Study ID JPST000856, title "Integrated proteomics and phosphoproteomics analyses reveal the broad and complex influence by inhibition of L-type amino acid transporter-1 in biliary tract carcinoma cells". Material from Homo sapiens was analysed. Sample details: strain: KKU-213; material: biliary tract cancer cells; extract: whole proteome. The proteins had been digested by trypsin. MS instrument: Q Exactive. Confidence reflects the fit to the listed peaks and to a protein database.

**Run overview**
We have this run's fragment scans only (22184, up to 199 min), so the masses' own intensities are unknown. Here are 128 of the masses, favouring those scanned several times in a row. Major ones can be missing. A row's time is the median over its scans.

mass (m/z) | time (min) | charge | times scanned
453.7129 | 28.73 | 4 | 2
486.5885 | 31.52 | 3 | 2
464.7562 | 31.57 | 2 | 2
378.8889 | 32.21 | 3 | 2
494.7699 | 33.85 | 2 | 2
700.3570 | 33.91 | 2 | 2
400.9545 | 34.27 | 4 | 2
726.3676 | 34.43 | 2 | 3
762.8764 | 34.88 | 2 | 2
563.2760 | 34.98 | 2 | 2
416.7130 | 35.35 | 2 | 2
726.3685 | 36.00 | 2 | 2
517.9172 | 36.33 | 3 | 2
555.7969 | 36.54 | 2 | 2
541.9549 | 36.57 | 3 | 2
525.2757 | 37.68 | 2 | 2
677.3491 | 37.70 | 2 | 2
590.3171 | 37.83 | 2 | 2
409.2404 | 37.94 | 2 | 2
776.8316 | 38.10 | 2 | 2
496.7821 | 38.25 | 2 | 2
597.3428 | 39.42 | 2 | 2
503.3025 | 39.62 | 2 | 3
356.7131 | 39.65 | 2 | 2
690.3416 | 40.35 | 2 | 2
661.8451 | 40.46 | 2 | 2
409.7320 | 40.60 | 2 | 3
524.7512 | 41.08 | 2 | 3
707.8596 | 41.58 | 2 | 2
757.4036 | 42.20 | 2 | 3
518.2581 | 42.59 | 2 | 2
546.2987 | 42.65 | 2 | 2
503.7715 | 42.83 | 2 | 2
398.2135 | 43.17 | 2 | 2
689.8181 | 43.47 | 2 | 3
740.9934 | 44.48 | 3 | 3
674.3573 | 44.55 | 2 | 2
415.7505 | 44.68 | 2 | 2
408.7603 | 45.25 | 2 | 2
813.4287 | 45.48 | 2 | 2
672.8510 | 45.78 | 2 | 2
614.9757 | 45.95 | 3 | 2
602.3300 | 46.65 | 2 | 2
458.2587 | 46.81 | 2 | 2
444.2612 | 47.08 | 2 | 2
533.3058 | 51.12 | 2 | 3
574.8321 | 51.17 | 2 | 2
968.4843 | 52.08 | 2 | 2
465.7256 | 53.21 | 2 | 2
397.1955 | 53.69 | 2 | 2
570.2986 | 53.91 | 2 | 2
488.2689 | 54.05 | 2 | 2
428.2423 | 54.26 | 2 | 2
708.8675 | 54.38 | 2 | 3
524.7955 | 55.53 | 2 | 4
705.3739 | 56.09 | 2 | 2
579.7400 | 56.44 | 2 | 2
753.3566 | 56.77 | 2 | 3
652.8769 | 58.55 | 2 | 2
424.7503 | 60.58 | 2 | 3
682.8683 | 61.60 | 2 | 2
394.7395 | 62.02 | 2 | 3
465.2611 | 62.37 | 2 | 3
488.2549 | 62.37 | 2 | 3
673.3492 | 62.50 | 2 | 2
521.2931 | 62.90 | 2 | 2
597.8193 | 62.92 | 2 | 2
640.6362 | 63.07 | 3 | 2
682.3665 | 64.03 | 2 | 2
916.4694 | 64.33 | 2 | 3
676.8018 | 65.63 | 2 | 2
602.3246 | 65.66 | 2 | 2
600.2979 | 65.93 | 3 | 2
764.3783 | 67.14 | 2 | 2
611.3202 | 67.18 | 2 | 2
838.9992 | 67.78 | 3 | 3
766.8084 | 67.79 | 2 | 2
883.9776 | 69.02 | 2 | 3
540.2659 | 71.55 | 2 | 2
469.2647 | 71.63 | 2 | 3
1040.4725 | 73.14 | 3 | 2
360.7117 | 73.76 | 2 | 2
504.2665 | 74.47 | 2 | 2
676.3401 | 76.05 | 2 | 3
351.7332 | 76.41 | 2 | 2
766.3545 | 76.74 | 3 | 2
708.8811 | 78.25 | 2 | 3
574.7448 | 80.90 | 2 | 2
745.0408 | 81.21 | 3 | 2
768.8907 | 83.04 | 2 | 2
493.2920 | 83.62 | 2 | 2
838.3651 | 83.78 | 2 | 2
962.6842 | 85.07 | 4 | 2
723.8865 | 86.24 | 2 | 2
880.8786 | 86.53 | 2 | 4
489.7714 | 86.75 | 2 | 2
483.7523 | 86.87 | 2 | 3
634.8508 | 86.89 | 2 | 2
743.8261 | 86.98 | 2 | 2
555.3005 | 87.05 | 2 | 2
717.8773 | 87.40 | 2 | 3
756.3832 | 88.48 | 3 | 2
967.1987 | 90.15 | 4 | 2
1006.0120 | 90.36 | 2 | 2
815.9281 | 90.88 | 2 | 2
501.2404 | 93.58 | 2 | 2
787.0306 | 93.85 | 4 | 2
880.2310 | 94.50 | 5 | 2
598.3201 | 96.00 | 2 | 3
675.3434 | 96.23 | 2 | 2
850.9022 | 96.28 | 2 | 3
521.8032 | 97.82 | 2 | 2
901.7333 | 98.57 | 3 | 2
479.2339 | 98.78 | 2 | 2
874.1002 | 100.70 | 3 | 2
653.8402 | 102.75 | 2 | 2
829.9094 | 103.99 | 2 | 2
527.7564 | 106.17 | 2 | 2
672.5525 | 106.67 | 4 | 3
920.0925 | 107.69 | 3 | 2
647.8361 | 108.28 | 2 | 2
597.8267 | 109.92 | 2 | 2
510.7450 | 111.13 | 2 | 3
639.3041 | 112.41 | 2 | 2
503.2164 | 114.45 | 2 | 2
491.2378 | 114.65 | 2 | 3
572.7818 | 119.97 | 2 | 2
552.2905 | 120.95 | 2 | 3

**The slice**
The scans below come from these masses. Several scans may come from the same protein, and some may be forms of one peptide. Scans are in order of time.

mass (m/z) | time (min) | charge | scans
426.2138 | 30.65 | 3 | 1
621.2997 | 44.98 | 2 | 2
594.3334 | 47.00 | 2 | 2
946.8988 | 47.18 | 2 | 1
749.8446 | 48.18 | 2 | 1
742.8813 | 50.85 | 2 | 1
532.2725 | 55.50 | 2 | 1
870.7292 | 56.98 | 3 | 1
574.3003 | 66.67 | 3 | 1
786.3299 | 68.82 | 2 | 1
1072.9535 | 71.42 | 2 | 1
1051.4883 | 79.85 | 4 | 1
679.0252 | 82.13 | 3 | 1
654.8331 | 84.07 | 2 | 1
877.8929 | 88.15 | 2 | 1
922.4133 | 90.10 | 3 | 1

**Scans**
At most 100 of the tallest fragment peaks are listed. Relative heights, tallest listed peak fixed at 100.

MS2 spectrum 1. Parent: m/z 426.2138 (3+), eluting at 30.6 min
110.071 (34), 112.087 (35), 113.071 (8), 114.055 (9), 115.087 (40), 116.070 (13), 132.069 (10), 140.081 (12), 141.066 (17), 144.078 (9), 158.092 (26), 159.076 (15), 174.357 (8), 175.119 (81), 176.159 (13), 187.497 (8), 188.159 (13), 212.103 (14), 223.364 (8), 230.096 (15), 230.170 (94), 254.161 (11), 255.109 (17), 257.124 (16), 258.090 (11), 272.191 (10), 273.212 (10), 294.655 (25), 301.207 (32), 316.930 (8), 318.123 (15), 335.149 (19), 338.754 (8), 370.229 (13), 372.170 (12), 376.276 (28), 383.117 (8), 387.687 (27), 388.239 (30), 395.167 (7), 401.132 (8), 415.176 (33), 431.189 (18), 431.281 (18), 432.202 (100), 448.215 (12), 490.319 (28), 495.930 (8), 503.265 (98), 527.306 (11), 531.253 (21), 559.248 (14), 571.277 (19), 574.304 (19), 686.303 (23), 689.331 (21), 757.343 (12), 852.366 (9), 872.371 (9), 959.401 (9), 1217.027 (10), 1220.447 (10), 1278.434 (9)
Candidate sequences:
1. (tmt)-ASDADRPC(cam)R: 0.99
Source protein: N(6)-adenosine-methyltransferase catalytic subunit METTL3 (METTL3, Q86U44)
Ions assigned: immonium R-NH3 at 112.09, y1-NH3 at 158.09, y1 at 175.12, internal PC(cam)-CO at 230.10, whole tag at 230.17, internal RP at 254.16, internal PC(cam) at 258.09, a1 at 273.21, y4(2+) at 294.66, b1 at 301.21, y2-NH3 at 318.12, y2 at 335.15, b2-H2O at 370.23, y6(2+) at 387.69, b2 at 388.24, y3-NH3 at 415.18, y3 at 432.20, b3 at 503.27, y4-NH3 at 571.28, b4 at 574.30, y5-NH3 at 686.30, b5 at 689.33, y6-NH3 at 757.34, y7-NH3 at 872.37, y8-NH3 at 959.40

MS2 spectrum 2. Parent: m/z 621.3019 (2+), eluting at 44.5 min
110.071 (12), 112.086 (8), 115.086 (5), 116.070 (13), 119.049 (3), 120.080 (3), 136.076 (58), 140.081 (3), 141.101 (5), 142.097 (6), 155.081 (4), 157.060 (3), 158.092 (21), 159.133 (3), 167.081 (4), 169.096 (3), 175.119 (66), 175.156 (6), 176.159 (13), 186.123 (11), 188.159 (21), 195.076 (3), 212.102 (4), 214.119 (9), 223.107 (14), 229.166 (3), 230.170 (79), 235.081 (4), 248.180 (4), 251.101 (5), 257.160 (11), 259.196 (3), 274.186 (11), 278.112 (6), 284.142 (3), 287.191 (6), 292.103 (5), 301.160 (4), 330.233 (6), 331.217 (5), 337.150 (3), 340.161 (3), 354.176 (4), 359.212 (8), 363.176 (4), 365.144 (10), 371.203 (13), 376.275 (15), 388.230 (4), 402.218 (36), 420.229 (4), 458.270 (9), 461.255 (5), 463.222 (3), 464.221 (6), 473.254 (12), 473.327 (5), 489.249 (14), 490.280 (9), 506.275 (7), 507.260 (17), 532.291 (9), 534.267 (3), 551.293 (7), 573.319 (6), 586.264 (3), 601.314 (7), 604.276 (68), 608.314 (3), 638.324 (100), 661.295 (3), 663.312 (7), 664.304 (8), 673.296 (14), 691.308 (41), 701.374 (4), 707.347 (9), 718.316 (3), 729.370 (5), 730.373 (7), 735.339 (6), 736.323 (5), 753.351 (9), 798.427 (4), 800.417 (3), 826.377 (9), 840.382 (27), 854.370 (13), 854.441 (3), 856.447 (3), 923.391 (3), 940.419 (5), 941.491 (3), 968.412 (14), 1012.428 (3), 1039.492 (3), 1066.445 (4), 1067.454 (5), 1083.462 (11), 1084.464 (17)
Candidate sequences:
1. (tmt)-GDSN(deam)SYNVR: 0.99
Source protein: Ephrin type-A receptor 2 (EPHA2, P29317)
Ions assigned: immonium R-NH3 at 112.09, immonium Y at 136.08, y1-NH3 at 158.09, y1 at 175.12, internal NV-CO at 186.12, internal NV at 214.12, internal SY-CO at 223.11, whole tag at 230.17, internal SY at 251.10, y2-NH3 at 257.16, a1 at 259.20, y2 at 274.19, internal YN at 278.11, b1 at 287.19, internal SYN at 365.14, y3-NH3 at 371.20, y3 at 388.23, b2 at 402.22, a3 at 461.26, b3 at 489.25, y4-NH3 at 534.27, y4 at 551.29, b4-H2O at 586.26, b4 at 604.28, y5 at 638.32, a5 at 663.31, b5-H2O at 673.30, b5 at 691.31, y6-H2O at 735.34, y6-NH3 at 736.32, y6 at 753.35, a6 at 826.38, y7 at 840.38, b6 at 854.37, a7 at 940.42, b7 at 968.41

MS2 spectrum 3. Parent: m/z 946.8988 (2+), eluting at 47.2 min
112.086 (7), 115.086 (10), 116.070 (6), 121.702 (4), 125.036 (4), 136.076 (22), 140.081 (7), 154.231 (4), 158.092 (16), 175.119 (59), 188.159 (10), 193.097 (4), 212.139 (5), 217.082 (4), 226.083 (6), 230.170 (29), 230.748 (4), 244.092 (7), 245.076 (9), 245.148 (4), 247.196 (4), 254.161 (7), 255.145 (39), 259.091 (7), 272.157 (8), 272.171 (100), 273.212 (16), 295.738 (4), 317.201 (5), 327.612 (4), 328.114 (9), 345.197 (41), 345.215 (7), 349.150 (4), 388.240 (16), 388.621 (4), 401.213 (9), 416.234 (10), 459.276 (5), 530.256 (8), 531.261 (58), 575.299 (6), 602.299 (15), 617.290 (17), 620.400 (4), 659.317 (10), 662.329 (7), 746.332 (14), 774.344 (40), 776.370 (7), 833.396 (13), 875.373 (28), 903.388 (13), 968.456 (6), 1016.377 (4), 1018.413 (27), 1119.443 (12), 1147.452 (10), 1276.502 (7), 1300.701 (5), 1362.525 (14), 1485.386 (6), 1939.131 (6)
Candidate sequences:
1. (tmt)-DADAGDEDEESEEPR: 0.99
Source protein: Opioid growth factor receptor (OGFR, Q9NZT2)
Ions assigned: immonium R-NH3 at 112.09, y1-NH3 at 158.09, y1 at 175.12, internal ES at 217.08, whole tag at 230.17, internal DAG at 244.09, internal DE at 245.08, y2-H2O at 254.16, y2-NH3 at 255.15, internal EE at 259.09, y2 at 272.17, a1 at 317.20, b1 at 345.20, a2 at 388.24, y3 at 401.21, b2 at 416.23, y4 at 530.26, b3 at 531.26, b4 at 602.30, y5 at 617.29, b5 at 659.32, y6 at 746.33, b6 at 774.34, y7 at 875.37, b7 at 903.39, b8 at 1018.41, y9 at 1119.44, b9 at 1147.45, b10 at 1276.50, y12 at 1362.53

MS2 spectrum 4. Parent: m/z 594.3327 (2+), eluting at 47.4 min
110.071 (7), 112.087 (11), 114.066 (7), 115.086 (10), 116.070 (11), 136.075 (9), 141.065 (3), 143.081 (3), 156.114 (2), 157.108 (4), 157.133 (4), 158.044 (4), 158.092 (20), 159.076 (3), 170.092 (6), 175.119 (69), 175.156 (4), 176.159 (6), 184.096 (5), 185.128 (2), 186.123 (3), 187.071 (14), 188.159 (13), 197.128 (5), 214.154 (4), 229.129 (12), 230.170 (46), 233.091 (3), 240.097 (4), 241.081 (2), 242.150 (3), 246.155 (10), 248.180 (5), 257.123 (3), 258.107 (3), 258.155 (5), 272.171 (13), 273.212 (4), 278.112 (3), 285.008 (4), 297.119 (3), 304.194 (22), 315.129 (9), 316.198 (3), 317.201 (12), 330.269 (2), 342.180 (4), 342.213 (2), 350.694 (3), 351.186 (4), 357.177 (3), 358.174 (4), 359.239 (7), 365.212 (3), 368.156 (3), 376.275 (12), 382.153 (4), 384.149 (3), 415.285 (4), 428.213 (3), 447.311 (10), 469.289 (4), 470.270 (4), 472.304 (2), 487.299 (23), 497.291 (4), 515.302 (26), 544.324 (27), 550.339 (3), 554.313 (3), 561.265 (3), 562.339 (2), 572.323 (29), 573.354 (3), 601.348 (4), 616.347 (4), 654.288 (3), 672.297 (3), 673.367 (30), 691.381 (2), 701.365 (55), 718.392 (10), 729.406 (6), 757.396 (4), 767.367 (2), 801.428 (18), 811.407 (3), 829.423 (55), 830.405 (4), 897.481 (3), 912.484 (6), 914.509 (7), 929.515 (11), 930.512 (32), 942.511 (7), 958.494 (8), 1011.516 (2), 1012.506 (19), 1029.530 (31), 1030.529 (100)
Candidate sequences:
1. (tmt)-GK(succ)GEQIAR: 0.90
Source protein: Ras-related protein Rab-10 (RAB10, P61026)
Ions assigned: immonium R-NH3 at 112.09, y1-H2O at 157.11, y1-NH3 at 158.09, y1 at 175.12, y2-NH3 at 229.13, whole tag at 230.17, y2 at 246.16, internal GEQ-H2O at 297.12, internal GEQ at 315.13, b4-H2O(2+) at 342.18, y3-NH3 at 342.21, b4(2+) at 351.19, y3 at 359.24, internal GEQI at 428.21, y4-H2O at 469.29, y4-NH3 at 470.27, y4 at 487.30, b2-H2O at 497.29, b2 at 515.30, a3 at 544.32, b3-H2O at 554.31, b3 at 572.32, y6 at 673.37, b4 at 701.37, a5 at 801.43, b5-H2O at 811.41, b5 at 829.42, a6 at 914.51, b6 at 942.51

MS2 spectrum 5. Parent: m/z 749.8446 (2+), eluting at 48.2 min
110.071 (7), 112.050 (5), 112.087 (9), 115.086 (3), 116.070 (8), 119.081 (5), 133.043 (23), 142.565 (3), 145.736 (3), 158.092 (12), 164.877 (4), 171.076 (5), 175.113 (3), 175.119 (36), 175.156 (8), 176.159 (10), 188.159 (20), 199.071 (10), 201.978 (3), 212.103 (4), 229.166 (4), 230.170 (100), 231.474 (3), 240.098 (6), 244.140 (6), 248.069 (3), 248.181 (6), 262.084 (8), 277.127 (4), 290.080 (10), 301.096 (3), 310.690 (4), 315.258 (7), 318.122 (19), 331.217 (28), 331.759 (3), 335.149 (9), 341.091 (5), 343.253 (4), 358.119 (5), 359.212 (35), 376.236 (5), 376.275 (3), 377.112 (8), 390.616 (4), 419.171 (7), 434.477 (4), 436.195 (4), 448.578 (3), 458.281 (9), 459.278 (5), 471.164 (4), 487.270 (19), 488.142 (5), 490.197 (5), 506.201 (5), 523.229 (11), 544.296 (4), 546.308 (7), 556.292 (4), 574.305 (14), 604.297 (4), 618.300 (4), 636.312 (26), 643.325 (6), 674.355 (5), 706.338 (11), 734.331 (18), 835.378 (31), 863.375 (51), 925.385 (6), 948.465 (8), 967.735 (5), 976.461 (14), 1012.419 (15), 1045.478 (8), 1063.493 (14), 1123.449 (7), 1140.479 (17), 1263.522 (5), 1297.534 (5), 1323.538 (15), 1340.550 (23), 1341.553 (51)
Candidate sequences:
1. (tmt)-EQSC(cam)ELSTC(cam)R: 0.99
Source protein: Centrosomal protein of 85 kDa (CEP85, Q6P2H3)
Ions assigned: immonium R-NH3 at 112.09, immonium C(cam) at 133.04, y1-NH3 at 158.09, y1 at 175.12, whole tag at 230.17, internal SC(cam) at 248.07, internal TC(cam) at 262.08, internal C(cam)E at 290.08, y2-NH3 at 318.12, a1 at 331.22, y2 at 335.15, b1 at 359.21, internal SC(cam)E at 377.11, y3-NH3 at 419.17, y3 at 436.20, a2 at 459.28, b2 at 487.27, internal SC(cam)EL at 490.20, y4-NH3 at 506.20, y4 at 523.23, a3 at 546.31, b3-H2O at 556.29, b3 at 574.31, y5-H2O at 618.30, y5 at 636.31, a4 at 706.34, b4 at 734.33, a5 at 835.38, b5 at 863.38, y7 at 925.39, a6 at 948.47, b6 at 976.46, y8 at 1012.42, b7-H2O at 1045.48, b7 at 1063.49, y9-NH3 at 1123.45, y9 at 1140.48

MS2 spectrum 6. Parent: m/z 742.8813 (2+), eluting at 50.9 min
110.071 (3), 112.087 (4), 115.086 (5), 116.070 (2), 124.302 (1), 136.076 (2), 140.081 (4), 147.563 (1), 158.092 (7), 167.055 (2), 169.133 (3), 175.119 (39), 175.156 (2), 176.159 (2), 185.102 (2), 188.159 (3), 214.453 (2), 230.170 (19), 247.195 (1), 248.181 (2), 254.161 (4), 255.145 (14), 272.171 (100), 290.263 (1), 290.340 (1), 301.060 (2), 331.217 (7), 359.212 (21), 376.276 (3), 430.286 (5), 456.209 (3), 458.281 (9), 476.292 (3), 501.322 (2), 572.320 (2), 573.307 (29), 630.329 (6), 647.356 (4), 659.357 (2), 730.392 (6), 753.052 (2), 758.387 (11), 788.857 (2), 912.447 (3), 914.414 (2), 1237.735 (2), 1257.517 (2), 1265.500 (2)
Candidate sequences:
1. (tmt)-EVN(deam)GQPVGSDPR: 0.99
Source protein: MAGUK p55 subfamily member 2 (MPP2, Q14168)
Ions assigned: immonium R-NH3 at 112.09, y1-NH3 at 158.09, y1 at 175.12, whole tag at 230.17, y2-H2O at 254.16, y2-NH3 at 255.15, y2 at 272.17, a1 at 331.22, b1 at 359.21, a2 at 430.29, internal PVGSD at 456.21, b2 at 458.28, b3 at 573.31, b4 at 630.33, a5 at 730.39, b5 at 758.39, y9 at 912.45

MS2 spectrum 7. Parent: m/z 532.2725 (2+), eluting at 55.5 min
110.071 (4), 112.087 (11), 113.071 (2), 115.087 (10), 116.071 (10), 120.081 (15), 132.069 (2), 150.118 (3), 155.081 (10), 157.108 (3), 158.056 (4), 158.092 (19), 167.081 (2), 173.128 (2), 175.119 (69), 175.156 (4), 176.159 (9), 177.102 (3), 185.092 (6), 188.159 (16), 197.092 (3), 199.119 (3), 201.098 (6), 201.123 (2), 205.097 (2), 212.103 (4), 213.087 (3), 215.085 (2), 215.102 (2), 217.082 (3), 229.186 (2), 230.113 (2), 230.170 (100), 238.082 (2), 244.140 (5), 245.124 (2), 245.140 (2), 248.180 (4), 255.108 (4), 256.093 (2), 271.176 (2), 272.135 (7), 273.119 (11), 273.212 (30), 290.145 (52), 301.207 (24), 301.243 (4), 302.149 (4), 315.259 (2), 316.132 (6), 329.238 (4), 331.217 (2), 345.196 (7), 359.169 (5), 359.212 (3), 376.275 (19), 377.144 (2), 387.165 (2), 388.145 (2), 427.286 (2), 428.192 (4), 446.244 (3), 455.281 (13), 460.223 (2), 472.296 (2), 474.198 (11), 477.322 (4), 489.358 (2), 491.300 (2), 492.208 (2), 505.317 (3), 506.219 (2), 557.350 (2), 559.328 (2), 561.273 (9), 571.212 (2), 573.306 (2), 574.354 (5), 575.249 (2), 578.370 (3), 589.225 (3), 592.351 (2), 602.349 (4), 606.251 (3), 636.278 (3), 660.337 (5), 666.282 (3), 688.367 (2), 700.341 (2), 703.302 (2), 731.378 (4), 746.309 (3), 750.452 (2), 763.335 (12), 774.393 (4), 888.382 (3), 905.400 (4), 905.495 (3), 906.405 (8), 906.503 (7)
Candidate sequences:
1. (tmt)-APGFGDN(deam)R: 0.99
Source protein: 60 kDa heat shock protein, mitochondrial (HSPD1, P10809)
Ions assigned: immonium R-NH3 at 112.09, immonium F at 120.08, y1-H2O at 157.11, y1-NH3 at 158.09, y1 at 175.12, whole tag at 230.17, y2-H2O at 272.14, y2-NH3 at 273.12, a1 at 273.21, y2 at 290.15, b1 at 301.21, internal PGF at 302.15, internal PGFG at 359.17, internal GFGD at 377.14, y3-H2O at 387.17, y3-NH3 at 388.15, a3 at 427.29, b3 at 455.28, internal PGFGD at 474.20, a4 at 574.35, internal PGFGDN(deam) at 589.23, b4 at 602.35, y6 at 666.28, y7-NH3 at 746.31, y7 at 763.34, b6 at 774.39

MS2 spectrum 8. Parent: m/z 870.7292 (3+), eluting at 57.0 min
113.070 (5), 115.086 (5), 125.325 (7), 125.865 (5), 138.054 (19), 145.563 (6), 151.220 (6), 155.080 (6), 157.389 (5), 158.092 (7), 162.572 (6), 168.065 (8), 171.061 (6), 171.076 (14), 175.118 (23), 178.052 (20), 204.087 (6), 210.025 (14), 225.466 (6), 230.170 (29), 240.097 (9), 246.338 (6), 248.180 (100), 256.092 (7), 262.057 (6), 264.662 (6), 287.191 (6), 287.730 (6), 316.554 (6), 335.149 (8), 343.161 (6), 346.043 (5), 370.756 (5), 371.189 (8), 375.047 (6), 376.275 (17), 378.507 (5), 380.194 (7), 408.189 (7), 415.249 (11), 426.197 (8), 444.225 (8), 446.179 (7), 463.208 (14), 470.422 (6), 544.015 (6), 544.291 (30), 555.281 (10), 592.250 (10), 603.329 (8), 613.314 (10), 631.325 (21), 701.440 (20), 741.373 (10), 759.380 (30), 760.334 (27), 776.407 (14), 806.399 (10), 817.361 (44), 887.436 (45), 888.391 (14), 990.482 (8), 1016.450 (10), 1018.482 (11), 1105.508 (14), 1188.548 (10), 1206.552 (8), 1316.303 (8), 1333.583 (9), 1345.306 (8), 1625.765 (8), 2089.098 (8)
Candidate sequences:
1. (tmt)-GQESQQMSTATSEQAGPAEQC(cam)R: 0.99
Source protein: Transcription regulator protein BACH1 (BACH1, O14867)
Ions assigned: internal GP at 155.08, y1-NH3 at 158.09, y1 at 175.12, whole tag at 230.17, b1 at 287.19, y2 at 335.15, b2 at 415.25, internal PAEQ at 426.20, y3-NH3 at 446.18, y3 at 463.21, b3 at 544.29, y4 at 592.25, a4 at 603.33, b4-H2O at 613.31, b4 at 631.33, b5-H2O at 741.37, b5 at 759.38, y6 at 760.33, y7 at 817.36, b6 at 887.44, y8 at 888.39, a7 at 990.48, y9 at 1016.45, b7 at 1018.48, b8 at 1105.51, b9-H2O at 1188.55, b9 at 1206.55, y12 at 1333.58

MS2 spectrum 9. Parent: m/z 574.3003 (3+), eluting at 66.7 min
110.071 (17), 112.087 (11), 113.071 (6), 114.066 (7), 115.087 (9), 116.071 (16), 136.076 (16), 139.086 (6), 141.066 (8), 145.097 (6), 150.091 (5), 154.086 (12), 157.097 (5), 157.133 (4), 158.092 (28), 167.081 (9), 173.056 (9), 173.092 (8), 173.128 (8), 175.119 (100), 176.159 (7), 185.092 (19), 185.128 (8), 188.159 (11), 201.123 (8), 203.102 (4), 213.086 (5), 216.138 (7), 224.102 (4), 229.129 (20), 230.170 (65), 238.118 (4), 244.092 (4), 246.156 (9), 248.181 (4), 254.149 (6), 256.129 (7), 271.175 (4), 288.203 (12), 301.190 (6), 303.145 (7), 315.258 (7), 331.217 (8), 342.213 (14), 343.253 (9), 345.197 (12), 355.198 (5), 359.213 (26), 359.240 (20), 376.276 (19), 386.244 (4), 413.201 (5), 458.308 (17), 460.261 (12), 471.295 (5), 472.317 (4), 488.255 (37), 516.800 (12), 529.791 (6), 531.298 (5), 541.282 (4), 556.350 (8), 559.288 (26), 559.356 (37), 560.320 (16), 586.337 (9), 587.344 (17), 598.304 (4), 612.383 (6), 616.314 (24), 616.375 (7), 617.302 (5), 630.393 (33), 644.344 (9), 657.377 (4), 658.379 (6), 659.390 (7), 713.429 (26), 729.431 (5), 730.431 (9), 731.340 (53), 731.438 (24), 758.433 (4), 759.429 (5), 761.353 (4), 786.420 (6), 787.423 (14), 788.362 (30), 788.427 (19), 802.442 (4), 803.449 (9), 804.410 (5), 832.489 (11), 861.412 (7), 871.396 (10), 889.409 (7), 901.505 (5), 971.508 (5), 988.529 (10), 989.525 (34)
Candidate sequences:
1. (tmt)-EEAGDGTTTATVLAR: 0.99
Source protein: 60 kDa heat shock protein, mitochondrial (HSPD1, P10809)
Ions assigned: immonium R-NH3 at 112.09, internal TA-CO at 145.10, internal LA-CO at 157.13, y1-NH3 at 158.09, internal GD at 173.06, internal TA at 173.09, internal TV-CO at 173.13, y1 at 175.12, internal TT-H2O at 185.09, internal LA at 185.13, internal TV at 201.12, internal TT at 203.10, y2-NH3 at 229.13, whole tag at 230.17, internal AGD at 244.09, y2 at 246.16, y5-H2O(2+) at 271.18, a1 at 331.22, y3-NH3 at 342.21, b1 at 359.21, y3 at 359.24, y4 at 458.31, a2 at 460.26, b2 at 488.26, a3 at 531.30, b3-H2O at 541.28, b3 at 559.29, y5 at 559.36, b4-H2O at 598.30, y6-H2O at 612.38, b4 at 616.31, y6 at 630.39, y7-H2O at 713.43, b5 at 731.34, y7 at 731.44, b6 at 788.36, y8 at 832.49, a7 at 861.41, b7-H2O at 871.40, b7 at 889.41

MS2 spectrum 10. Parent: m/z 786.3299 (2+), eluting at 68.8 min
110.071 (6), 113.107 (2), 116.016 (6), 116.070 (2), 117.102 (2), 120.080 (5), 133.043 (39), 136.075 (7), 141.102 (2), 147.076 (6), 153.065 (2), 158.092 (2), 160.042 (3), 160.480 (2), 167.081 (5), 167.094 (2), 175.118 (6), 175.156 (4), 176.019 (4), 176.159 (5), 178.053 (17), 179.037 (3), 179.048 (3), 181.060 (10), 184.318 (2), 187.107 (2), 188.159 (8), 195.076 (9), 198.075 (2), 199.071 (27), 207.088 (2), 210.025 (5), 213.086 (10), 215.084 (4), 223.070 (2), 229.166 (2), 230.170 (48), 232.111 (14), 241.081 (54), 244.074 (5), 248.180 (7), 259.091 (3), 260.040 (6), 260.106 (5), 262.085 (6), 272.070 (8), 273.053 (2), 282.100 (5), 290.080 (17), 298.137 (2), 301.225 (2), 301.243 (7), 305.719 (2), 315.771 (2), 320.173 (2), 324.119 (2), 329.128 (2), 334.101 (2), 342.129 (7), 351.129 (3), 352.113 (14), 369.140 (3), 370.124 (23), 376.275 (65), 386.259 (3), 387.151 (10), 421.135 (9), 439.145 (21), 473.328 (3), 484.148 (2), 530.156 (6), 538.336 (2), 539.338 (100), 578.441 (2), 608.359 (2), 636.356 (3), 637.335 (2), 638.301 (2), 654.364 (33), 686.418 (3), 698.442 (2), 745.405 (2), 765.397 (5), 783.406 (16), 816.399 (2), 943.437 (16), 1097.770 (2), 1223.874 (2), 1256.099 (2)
Candidate sequences: no reliable match

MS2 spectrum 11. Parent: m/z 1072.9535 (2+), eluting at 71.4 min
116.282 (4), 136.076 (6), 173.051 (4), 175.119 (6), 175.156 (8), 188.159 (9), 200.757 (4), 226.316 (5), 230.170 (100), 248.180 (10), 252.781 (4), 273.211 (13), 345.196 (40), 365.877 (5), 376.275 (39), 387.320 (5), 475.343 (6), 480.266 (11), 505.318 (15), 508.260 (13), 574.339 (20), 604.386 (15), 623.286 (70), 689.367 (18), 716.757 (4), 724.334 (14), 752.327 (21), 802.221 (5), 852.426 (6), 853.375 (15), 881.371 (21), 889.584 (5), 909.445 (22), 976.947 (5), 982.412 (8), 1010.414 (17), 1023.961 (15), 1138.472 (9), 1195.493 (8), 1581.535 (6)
Candidate sequences:
1. (tmt)-DYDEEEQGYDS(ph)EK(tmt): 0.99
Source protein: Serine/arginine-rich splicing factor 11 (SRSF11, Q05519)
Ions assigned: immonium Y at 136.08, whole tag at 230.17, b1 at 345.20, y1 at 376.28, a2 at 480.27, y2 at 505.32, b2 at 508.26, y3-H3PO4 at 574.34, b3 at 623.29, y4-H3PO4 at 689.37, a4 at 724.33, b4 at 752.33, y5-H3PO4 at 852.43, a5 at 853.38, b5 at 881.37, y6-H3PO4 at 909.45, a6 at 982.41, b6 at 1010.41, precursor-H3PO4(2+) at 1023.96, b7 at 1138.47, b8 at 1195.49

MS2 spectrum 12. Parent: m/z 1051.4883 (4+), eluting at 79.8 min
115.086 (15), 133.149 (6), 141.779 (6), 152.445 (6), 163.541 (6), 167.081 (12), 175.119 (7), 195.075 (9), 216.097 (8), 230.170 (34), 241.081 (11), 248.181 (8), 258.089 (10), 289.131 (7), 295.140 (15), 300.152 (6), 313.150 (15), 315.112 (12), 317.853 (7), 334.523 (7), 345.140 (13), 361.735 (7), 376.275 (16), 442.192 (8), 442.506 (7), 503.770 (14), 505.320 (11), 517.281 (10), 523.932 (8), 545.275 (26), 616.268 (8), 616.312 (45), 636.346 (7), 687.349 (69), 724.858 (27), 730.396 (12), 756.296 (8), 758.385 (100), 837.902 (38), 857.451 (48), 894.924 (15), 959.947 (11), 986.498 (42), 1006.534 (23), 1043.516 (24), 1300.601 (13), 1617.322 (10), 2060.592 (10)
Candidate sequences:
1. (tmt)-EGEAAAVEGPC(cam)PSQESLSQEENPEPTEDERSEEK(tmt): 0.90
Source protein: RNA N(6)-adenosine-methyltransferase METTL16 (METTL16, Q86W50)
Ions assigned: internal SQ at 216.10, whole tag at 230.17, internal PC(cam) at 258.09, internal PSQ-H2O at 295.14, internal AVE at 300.15, internal PSQ at 313.15, internal GPC(cam) at 315.11, internal SQE at 345.14, y1 at 376.28, internal PSQE at 442.19, y6(2+) at 503.77, y2 at 505.32, a3 at 517.28, b3 at 545.28, b4 at 616.31, b5 at 687.35, y10(2+) at 724.86, a6 at 730.40, b6 at 758.39, y12(2+) at 837.90, b7 at 857.45, y13(2+) at 894.92, b8 at 986.50, y6 at 1006.53, b9 at 1043.52, b11 at 1300.60

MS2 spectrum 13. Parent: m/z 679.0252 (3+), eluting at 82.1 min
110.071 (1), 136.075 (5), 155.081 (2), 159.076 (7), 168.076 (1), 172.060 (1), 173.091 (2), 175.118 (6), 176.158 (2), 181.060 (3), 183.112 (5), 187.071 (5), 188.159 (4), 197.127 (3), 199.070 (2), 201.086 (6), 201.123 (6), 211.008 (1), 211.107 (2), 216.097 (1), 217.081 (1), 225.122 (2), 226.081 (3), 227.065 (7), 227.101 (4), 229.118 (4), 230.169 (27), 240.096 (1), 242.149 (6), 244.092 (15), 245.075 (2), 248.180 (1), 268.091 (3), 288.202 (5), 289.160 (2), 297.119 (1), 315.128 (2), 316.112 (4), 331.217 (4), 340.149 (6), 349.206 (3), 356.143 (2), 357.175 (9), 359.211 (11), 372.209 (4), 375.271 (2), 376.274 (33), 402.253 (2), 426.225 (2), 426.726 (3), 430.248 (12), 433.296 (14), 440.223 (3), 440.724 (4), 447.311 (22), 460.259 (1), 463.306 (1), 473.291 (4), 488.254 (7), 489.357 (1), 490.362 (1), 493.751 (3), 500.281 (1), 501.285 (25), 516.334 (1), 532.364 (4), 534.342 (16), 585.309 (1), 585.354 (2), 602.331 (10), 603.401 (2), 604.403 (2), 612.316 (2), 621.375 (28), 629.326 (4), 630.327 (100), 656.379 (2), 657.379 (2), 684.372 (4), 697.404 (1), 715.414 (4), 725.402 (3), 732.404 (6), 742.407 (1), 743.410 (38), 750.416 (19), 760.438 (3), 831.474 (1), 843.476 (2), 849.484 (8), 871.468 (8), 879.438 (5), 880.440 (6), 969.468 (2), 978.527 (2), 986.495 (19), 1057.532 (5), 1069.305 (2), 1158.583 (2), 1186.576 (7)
Candidate sequences:
1. (tmt)-EAAELQDAEVESSAK(tmt): 0.99
Source protein: Opioid growth factor receptor (OGFR, Q9NZT2)
Ions assigned: internal SA at 159.08, internal AE-CO at 173.09, internal DA at 187.07, internal ES-H2O at 199.07, internal AE at 201.09, internal EV-CO at 201.12, internal EV-H2O at 211.11, internal QD-CO at 216.10, internal ES at 217.08, internal EV at 229.12, whole tag at 230.17, internal LQ at 242.15, internal QD at 244.09, internal QDA at 315.13, internal DAE at 316.11, a1 at 331.22, internal LQD at 357.18, b1 at 359.21, y1 at 376.27, a2 at 402.25, b2 at 430.25, y2 at 447.31, a3 at 473.29, b3 at 501.29, y3-H2O at 516.33, y3 at 534.34, a4 at 602.33, b4-H2O at 612.32, y4 at 621.38, b4 at 630.33, a5 at 715.41, b5-H2O at 725.40, y5-H2O at 732.40, b5 at 743.41, y5 at 750.42, y6-H2O at 831.47, a6 at 843.48, y6 at 849.48, b6 at 871.47, b7-NH3 at 969.47, y7 at 978.53, b7 at 986.50, b8 at 1057.53, a9 at 1158.58, b9 at 1186.58

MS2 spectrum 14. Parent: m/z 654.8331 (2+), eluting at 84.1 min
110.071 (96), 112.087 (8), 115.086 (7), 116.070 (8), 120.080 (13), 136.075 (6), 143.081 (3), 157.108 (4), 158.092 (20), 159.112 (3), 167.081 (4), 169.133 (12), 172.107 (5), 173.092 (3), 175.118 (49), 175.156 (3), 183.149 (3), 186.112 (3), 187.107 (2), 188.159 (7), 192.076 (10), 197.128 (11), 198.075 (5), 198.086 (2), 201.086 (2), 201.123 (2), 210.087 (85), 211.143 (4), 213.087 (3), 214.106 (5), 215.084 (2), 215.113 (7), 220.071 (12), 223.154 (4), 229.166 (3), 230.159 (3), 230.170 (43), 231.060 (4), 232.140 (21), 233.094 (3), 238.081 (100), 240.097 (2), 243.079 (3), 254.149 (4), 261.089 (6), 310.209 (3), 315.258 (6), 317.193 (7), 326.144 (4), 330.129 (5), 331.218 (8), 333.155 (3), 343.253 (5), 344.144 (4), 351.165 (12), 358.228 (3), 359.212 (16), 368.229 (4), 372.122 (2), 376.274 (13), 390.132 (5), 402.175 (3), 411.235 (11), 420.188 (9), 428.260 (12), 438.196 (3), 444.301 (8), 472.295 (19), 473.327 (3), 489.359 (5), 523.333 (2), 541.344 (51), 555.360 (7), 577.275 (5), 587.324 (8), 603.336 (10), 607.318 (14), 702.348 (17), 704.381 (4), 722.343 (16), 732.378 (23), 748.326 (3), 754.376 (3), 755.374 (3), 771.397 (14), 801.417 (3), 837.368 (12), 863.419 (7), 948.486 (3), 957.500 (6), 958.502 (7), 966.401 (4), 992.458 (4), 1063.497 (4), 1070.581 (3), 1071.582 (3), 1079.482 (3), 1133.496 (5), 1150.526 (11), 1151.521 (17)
Candidate sequences:
1. (tmt)-EIN(deam)DVFEGR: 0.95
Source protein: Alpha-catulin (CTNNAL1, Q9UBT7)
Ions assigned: immonium R-NH3 at 112.09, immonium F at 120.08, y1-H2O at 157.11, y1-NH3 at 158.09, y1 at 175.12, y2-NH3 at 215.11, whole tag at 230.17, y2 at 232.14, internal N(deam)DV at 330.13, a1 at 331.22, internal IN(deam)D at 344.14, b1 at 359.21, a2 at 444.30, b2 at 472.30, b3 at 587.32, y5 at 607.32, b4 at 702.35, y6 at 722.34, b5 at 801.42, y7 at 837.37, b6 at 948.49
Likely also present: (tmt)-LEMEMEAAR (2+, m/z 654.83): y3 at 317.19, y5 at 577.28, b3 at 603.34, b4 at 732.38, b5 at 863.42, y8 at 966.40, b6 at 992.46, b7 at 1063.50

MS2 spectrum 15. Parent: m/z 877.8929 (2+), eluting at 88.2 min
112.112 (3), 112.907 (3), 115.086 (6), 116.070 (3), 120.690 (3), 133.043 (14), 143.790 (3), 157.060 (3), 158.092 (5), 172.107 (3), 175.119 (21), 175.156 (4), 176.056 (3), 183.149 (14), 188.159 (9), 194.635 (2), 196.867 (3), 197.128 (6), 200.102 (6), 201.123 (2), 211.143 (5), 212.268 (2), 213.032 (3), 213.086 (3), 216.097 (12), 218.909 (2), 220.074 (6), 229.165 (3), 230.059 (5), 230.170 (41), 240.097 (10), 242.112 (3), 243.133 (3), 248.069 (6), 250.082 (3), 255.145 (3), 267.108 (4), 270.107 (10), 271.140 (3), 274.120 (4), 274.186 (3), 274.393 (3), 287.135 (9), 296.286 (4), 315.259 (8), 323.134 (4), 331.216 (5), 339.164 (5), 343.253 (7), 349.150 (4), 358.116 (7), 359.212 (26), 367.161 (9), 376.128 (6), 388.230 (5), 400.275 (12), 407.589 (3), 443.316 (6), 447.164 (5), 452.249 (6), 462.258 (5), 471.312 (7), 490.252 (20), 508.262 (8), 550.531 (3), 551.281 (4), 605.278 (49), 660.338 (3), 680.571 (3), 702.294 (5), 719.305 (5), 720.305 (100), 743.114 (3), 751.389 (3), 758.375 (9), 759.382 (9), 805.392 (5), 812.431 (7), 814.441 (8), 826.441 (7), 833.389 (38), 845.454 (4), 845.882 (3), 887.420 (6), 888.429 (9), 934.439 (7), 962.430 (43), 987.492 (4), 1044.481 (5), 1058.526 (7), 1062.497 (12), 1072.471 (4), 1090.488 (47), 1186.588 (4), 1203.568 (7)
Candidate sequences:
1. (tmt)-EMN(deam)DIEQIC(cam)SQAS: 0.99
Source protein: Xaa-Pro aminopeptidase 3 (XPNPEP3, Q9NQH7)
Ions assigned: immonium C(cam) at 133.04, internal QA-CO at 172.11, internal QA at 200.10, internal SQ at 216.10, internal C(cam)S-CO at 220.07, internal C(cam)S-H2O at 230.06, whole tag at 230.17, internal IE at 243.13, internal C(cam)S at 248.07, internal IC(cam) at 274.12, y3-H2O at 287.14, a1 at 331.22, internal C(cam)SQ-H2O at 358.12, b1 at 359.21, internal C(cam)SQ at 376.13, internal C(cam)SQA at 447.16, a2 at 462.26, b2 at 490.25, b3 at 605.28, b4-H2O at 702.29, b4 at 720.31, a5 at 805.39, b5 at 833.39, a6 at 934.44, b6 at 962.43, a7 at 1062.50, b7-H2O at 1072.47, b7 at 1090.49, b8 at 1203.57

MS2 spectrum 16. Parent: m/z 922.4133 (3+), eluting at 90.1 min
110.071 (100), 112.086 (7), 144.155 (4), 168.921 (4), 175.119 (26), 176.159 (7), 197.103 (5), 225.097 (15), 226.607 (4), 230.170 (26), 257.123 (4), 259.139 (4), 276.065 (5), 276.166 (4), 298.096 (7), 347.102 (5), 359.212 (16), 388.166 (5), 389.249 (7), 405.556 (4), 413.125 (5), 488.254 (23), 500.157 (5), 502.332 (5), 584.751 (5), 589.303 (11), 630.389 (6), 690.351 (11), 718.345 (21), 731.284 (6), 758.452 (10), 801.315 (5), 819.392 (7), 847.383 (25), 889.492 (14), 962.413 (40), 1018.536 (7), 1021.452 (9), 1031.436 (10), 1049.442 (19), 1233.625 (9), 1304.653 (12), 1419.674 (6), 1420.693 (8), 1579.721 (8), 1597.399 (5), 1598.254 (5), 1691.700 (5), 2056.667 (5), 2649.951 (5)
Candidate sequences:
1. (tmt)-EETEEN(deam)SHC(cam)DANTEMQQILTR: 0.99
Source protein: Nucleolar GTP-binding protein 2 (GNL2, Q13823)
Ions assigned: immonium H at 110.07, immonium R-NH3 at 112.09, y1 at 175.12, internal SH-CO at 197.10, internal SH at 225.10, whole tag at 230.17, internal QQ at 257.12, y2-NH3 at 259.14, internal C(cam)D at 276.07, y2 at 276.17, internal HC(cam) at 298.10, internal C(cam)DA at 347.10, b1 at 359.21, internal MQQ at 388.17, y3 at 389.25, internal HC(cam)D at 413.13, b2 at 488.25, internal N(deam)SHC(cam) at 500.16, y4 at 502.33, b8-H2O(2+) at 584.75, b3 at 589.30, y5 at 630.39, a4 at 690.35, b4 at 718.35, b10(2+) at 731.28, y6 at 758.45, a5 at 819.39, b5 at 847.38, y7 at 889.49, b6 at 962.41, y8 at 1018.54, a7 at 1021.45, b7-H2O at 1031.44, b7 at 1049.44, y10 at 1233.63, y11 at 1304.65, y12 at 1419.67, y13 at 1579.72

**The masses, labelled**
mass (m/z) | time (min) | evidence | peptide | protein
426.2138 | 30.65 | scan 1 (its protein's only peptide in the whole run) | (tmt)-ASDADRPC(cam)R | METTL3 (rests on one peptide)
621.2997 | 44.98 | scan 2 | (tmt)-GDSN(deam)SYNVR | EPHA2
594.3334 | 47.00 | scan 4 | (tmt)-GK(succ)GEQIAR | RAB10
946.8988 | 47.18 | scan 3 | (tmt)-DADAGDEDEESEEPR | OGFR
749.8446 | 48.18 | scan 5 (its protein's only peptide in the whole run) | (tmt)-EQSC(cam)ELSTC(cam)R | CEP85 (rests on one peptide)
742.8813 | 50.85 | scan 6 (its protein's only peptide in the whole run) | (tmt)-EVN(deam)GQPVGSDPR | MPP2 (rests on one peptide)
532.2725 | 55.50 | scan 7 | (tmt)-APGFGDN(deam)R | HSPD1
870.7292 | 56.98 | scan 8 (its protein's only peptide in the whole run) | (tmt)-GQESQQMSTATSEQAGPAEQC(cam)R | BACH1 (rests on one peptide)
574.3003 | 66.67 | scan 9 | (tmt)-EEAGDGTTTATVLAR | HSPD1
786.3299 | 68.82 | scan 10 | unlabelled | -
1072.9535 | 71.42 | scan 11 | (tmt)-DYDEEEQGYDS(ph)EK(tmt) | SRSF11
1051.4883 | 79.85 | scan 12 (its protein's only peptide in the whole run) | (tmt)-EGEAAAVEGPC(cam)PSQESLSQEENPEPTEDERSEEK(tmt) | METTL16 (rests on one peptide)
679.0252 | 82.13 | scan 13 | (tmt)-EAAELQDAEVESSAK(tmt) | OGFR
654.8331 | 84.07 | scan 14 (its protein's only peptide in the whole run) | (tmt)-EIN(deam)DVFEGR | CTNNAL1 (rests on one peptide)
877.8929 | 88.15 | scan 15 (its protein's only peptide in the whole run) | (tmt)-EMN(deam)DIEQIC(cam)SQAS | XPNPEP3 (rests on one peptide)
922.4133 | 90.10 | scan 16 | (tmt)-EETEEN(deam)SHC(cam)DANTEMQQILTR | GNL2

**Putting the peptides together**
- Scans 3 and 13: 2 peptides of Opioid growth factor receptor (OGFR, Q9NZT2). These scans cover residues 35-49 and 659-673 of its 677 residues.
- Scans 7 and 9: 2 peptides of 60 kDa heat shock protein, mitochondrial (HSPD1, P10809). These scans cover residues 107-121 and 302-309 of its 573 residues.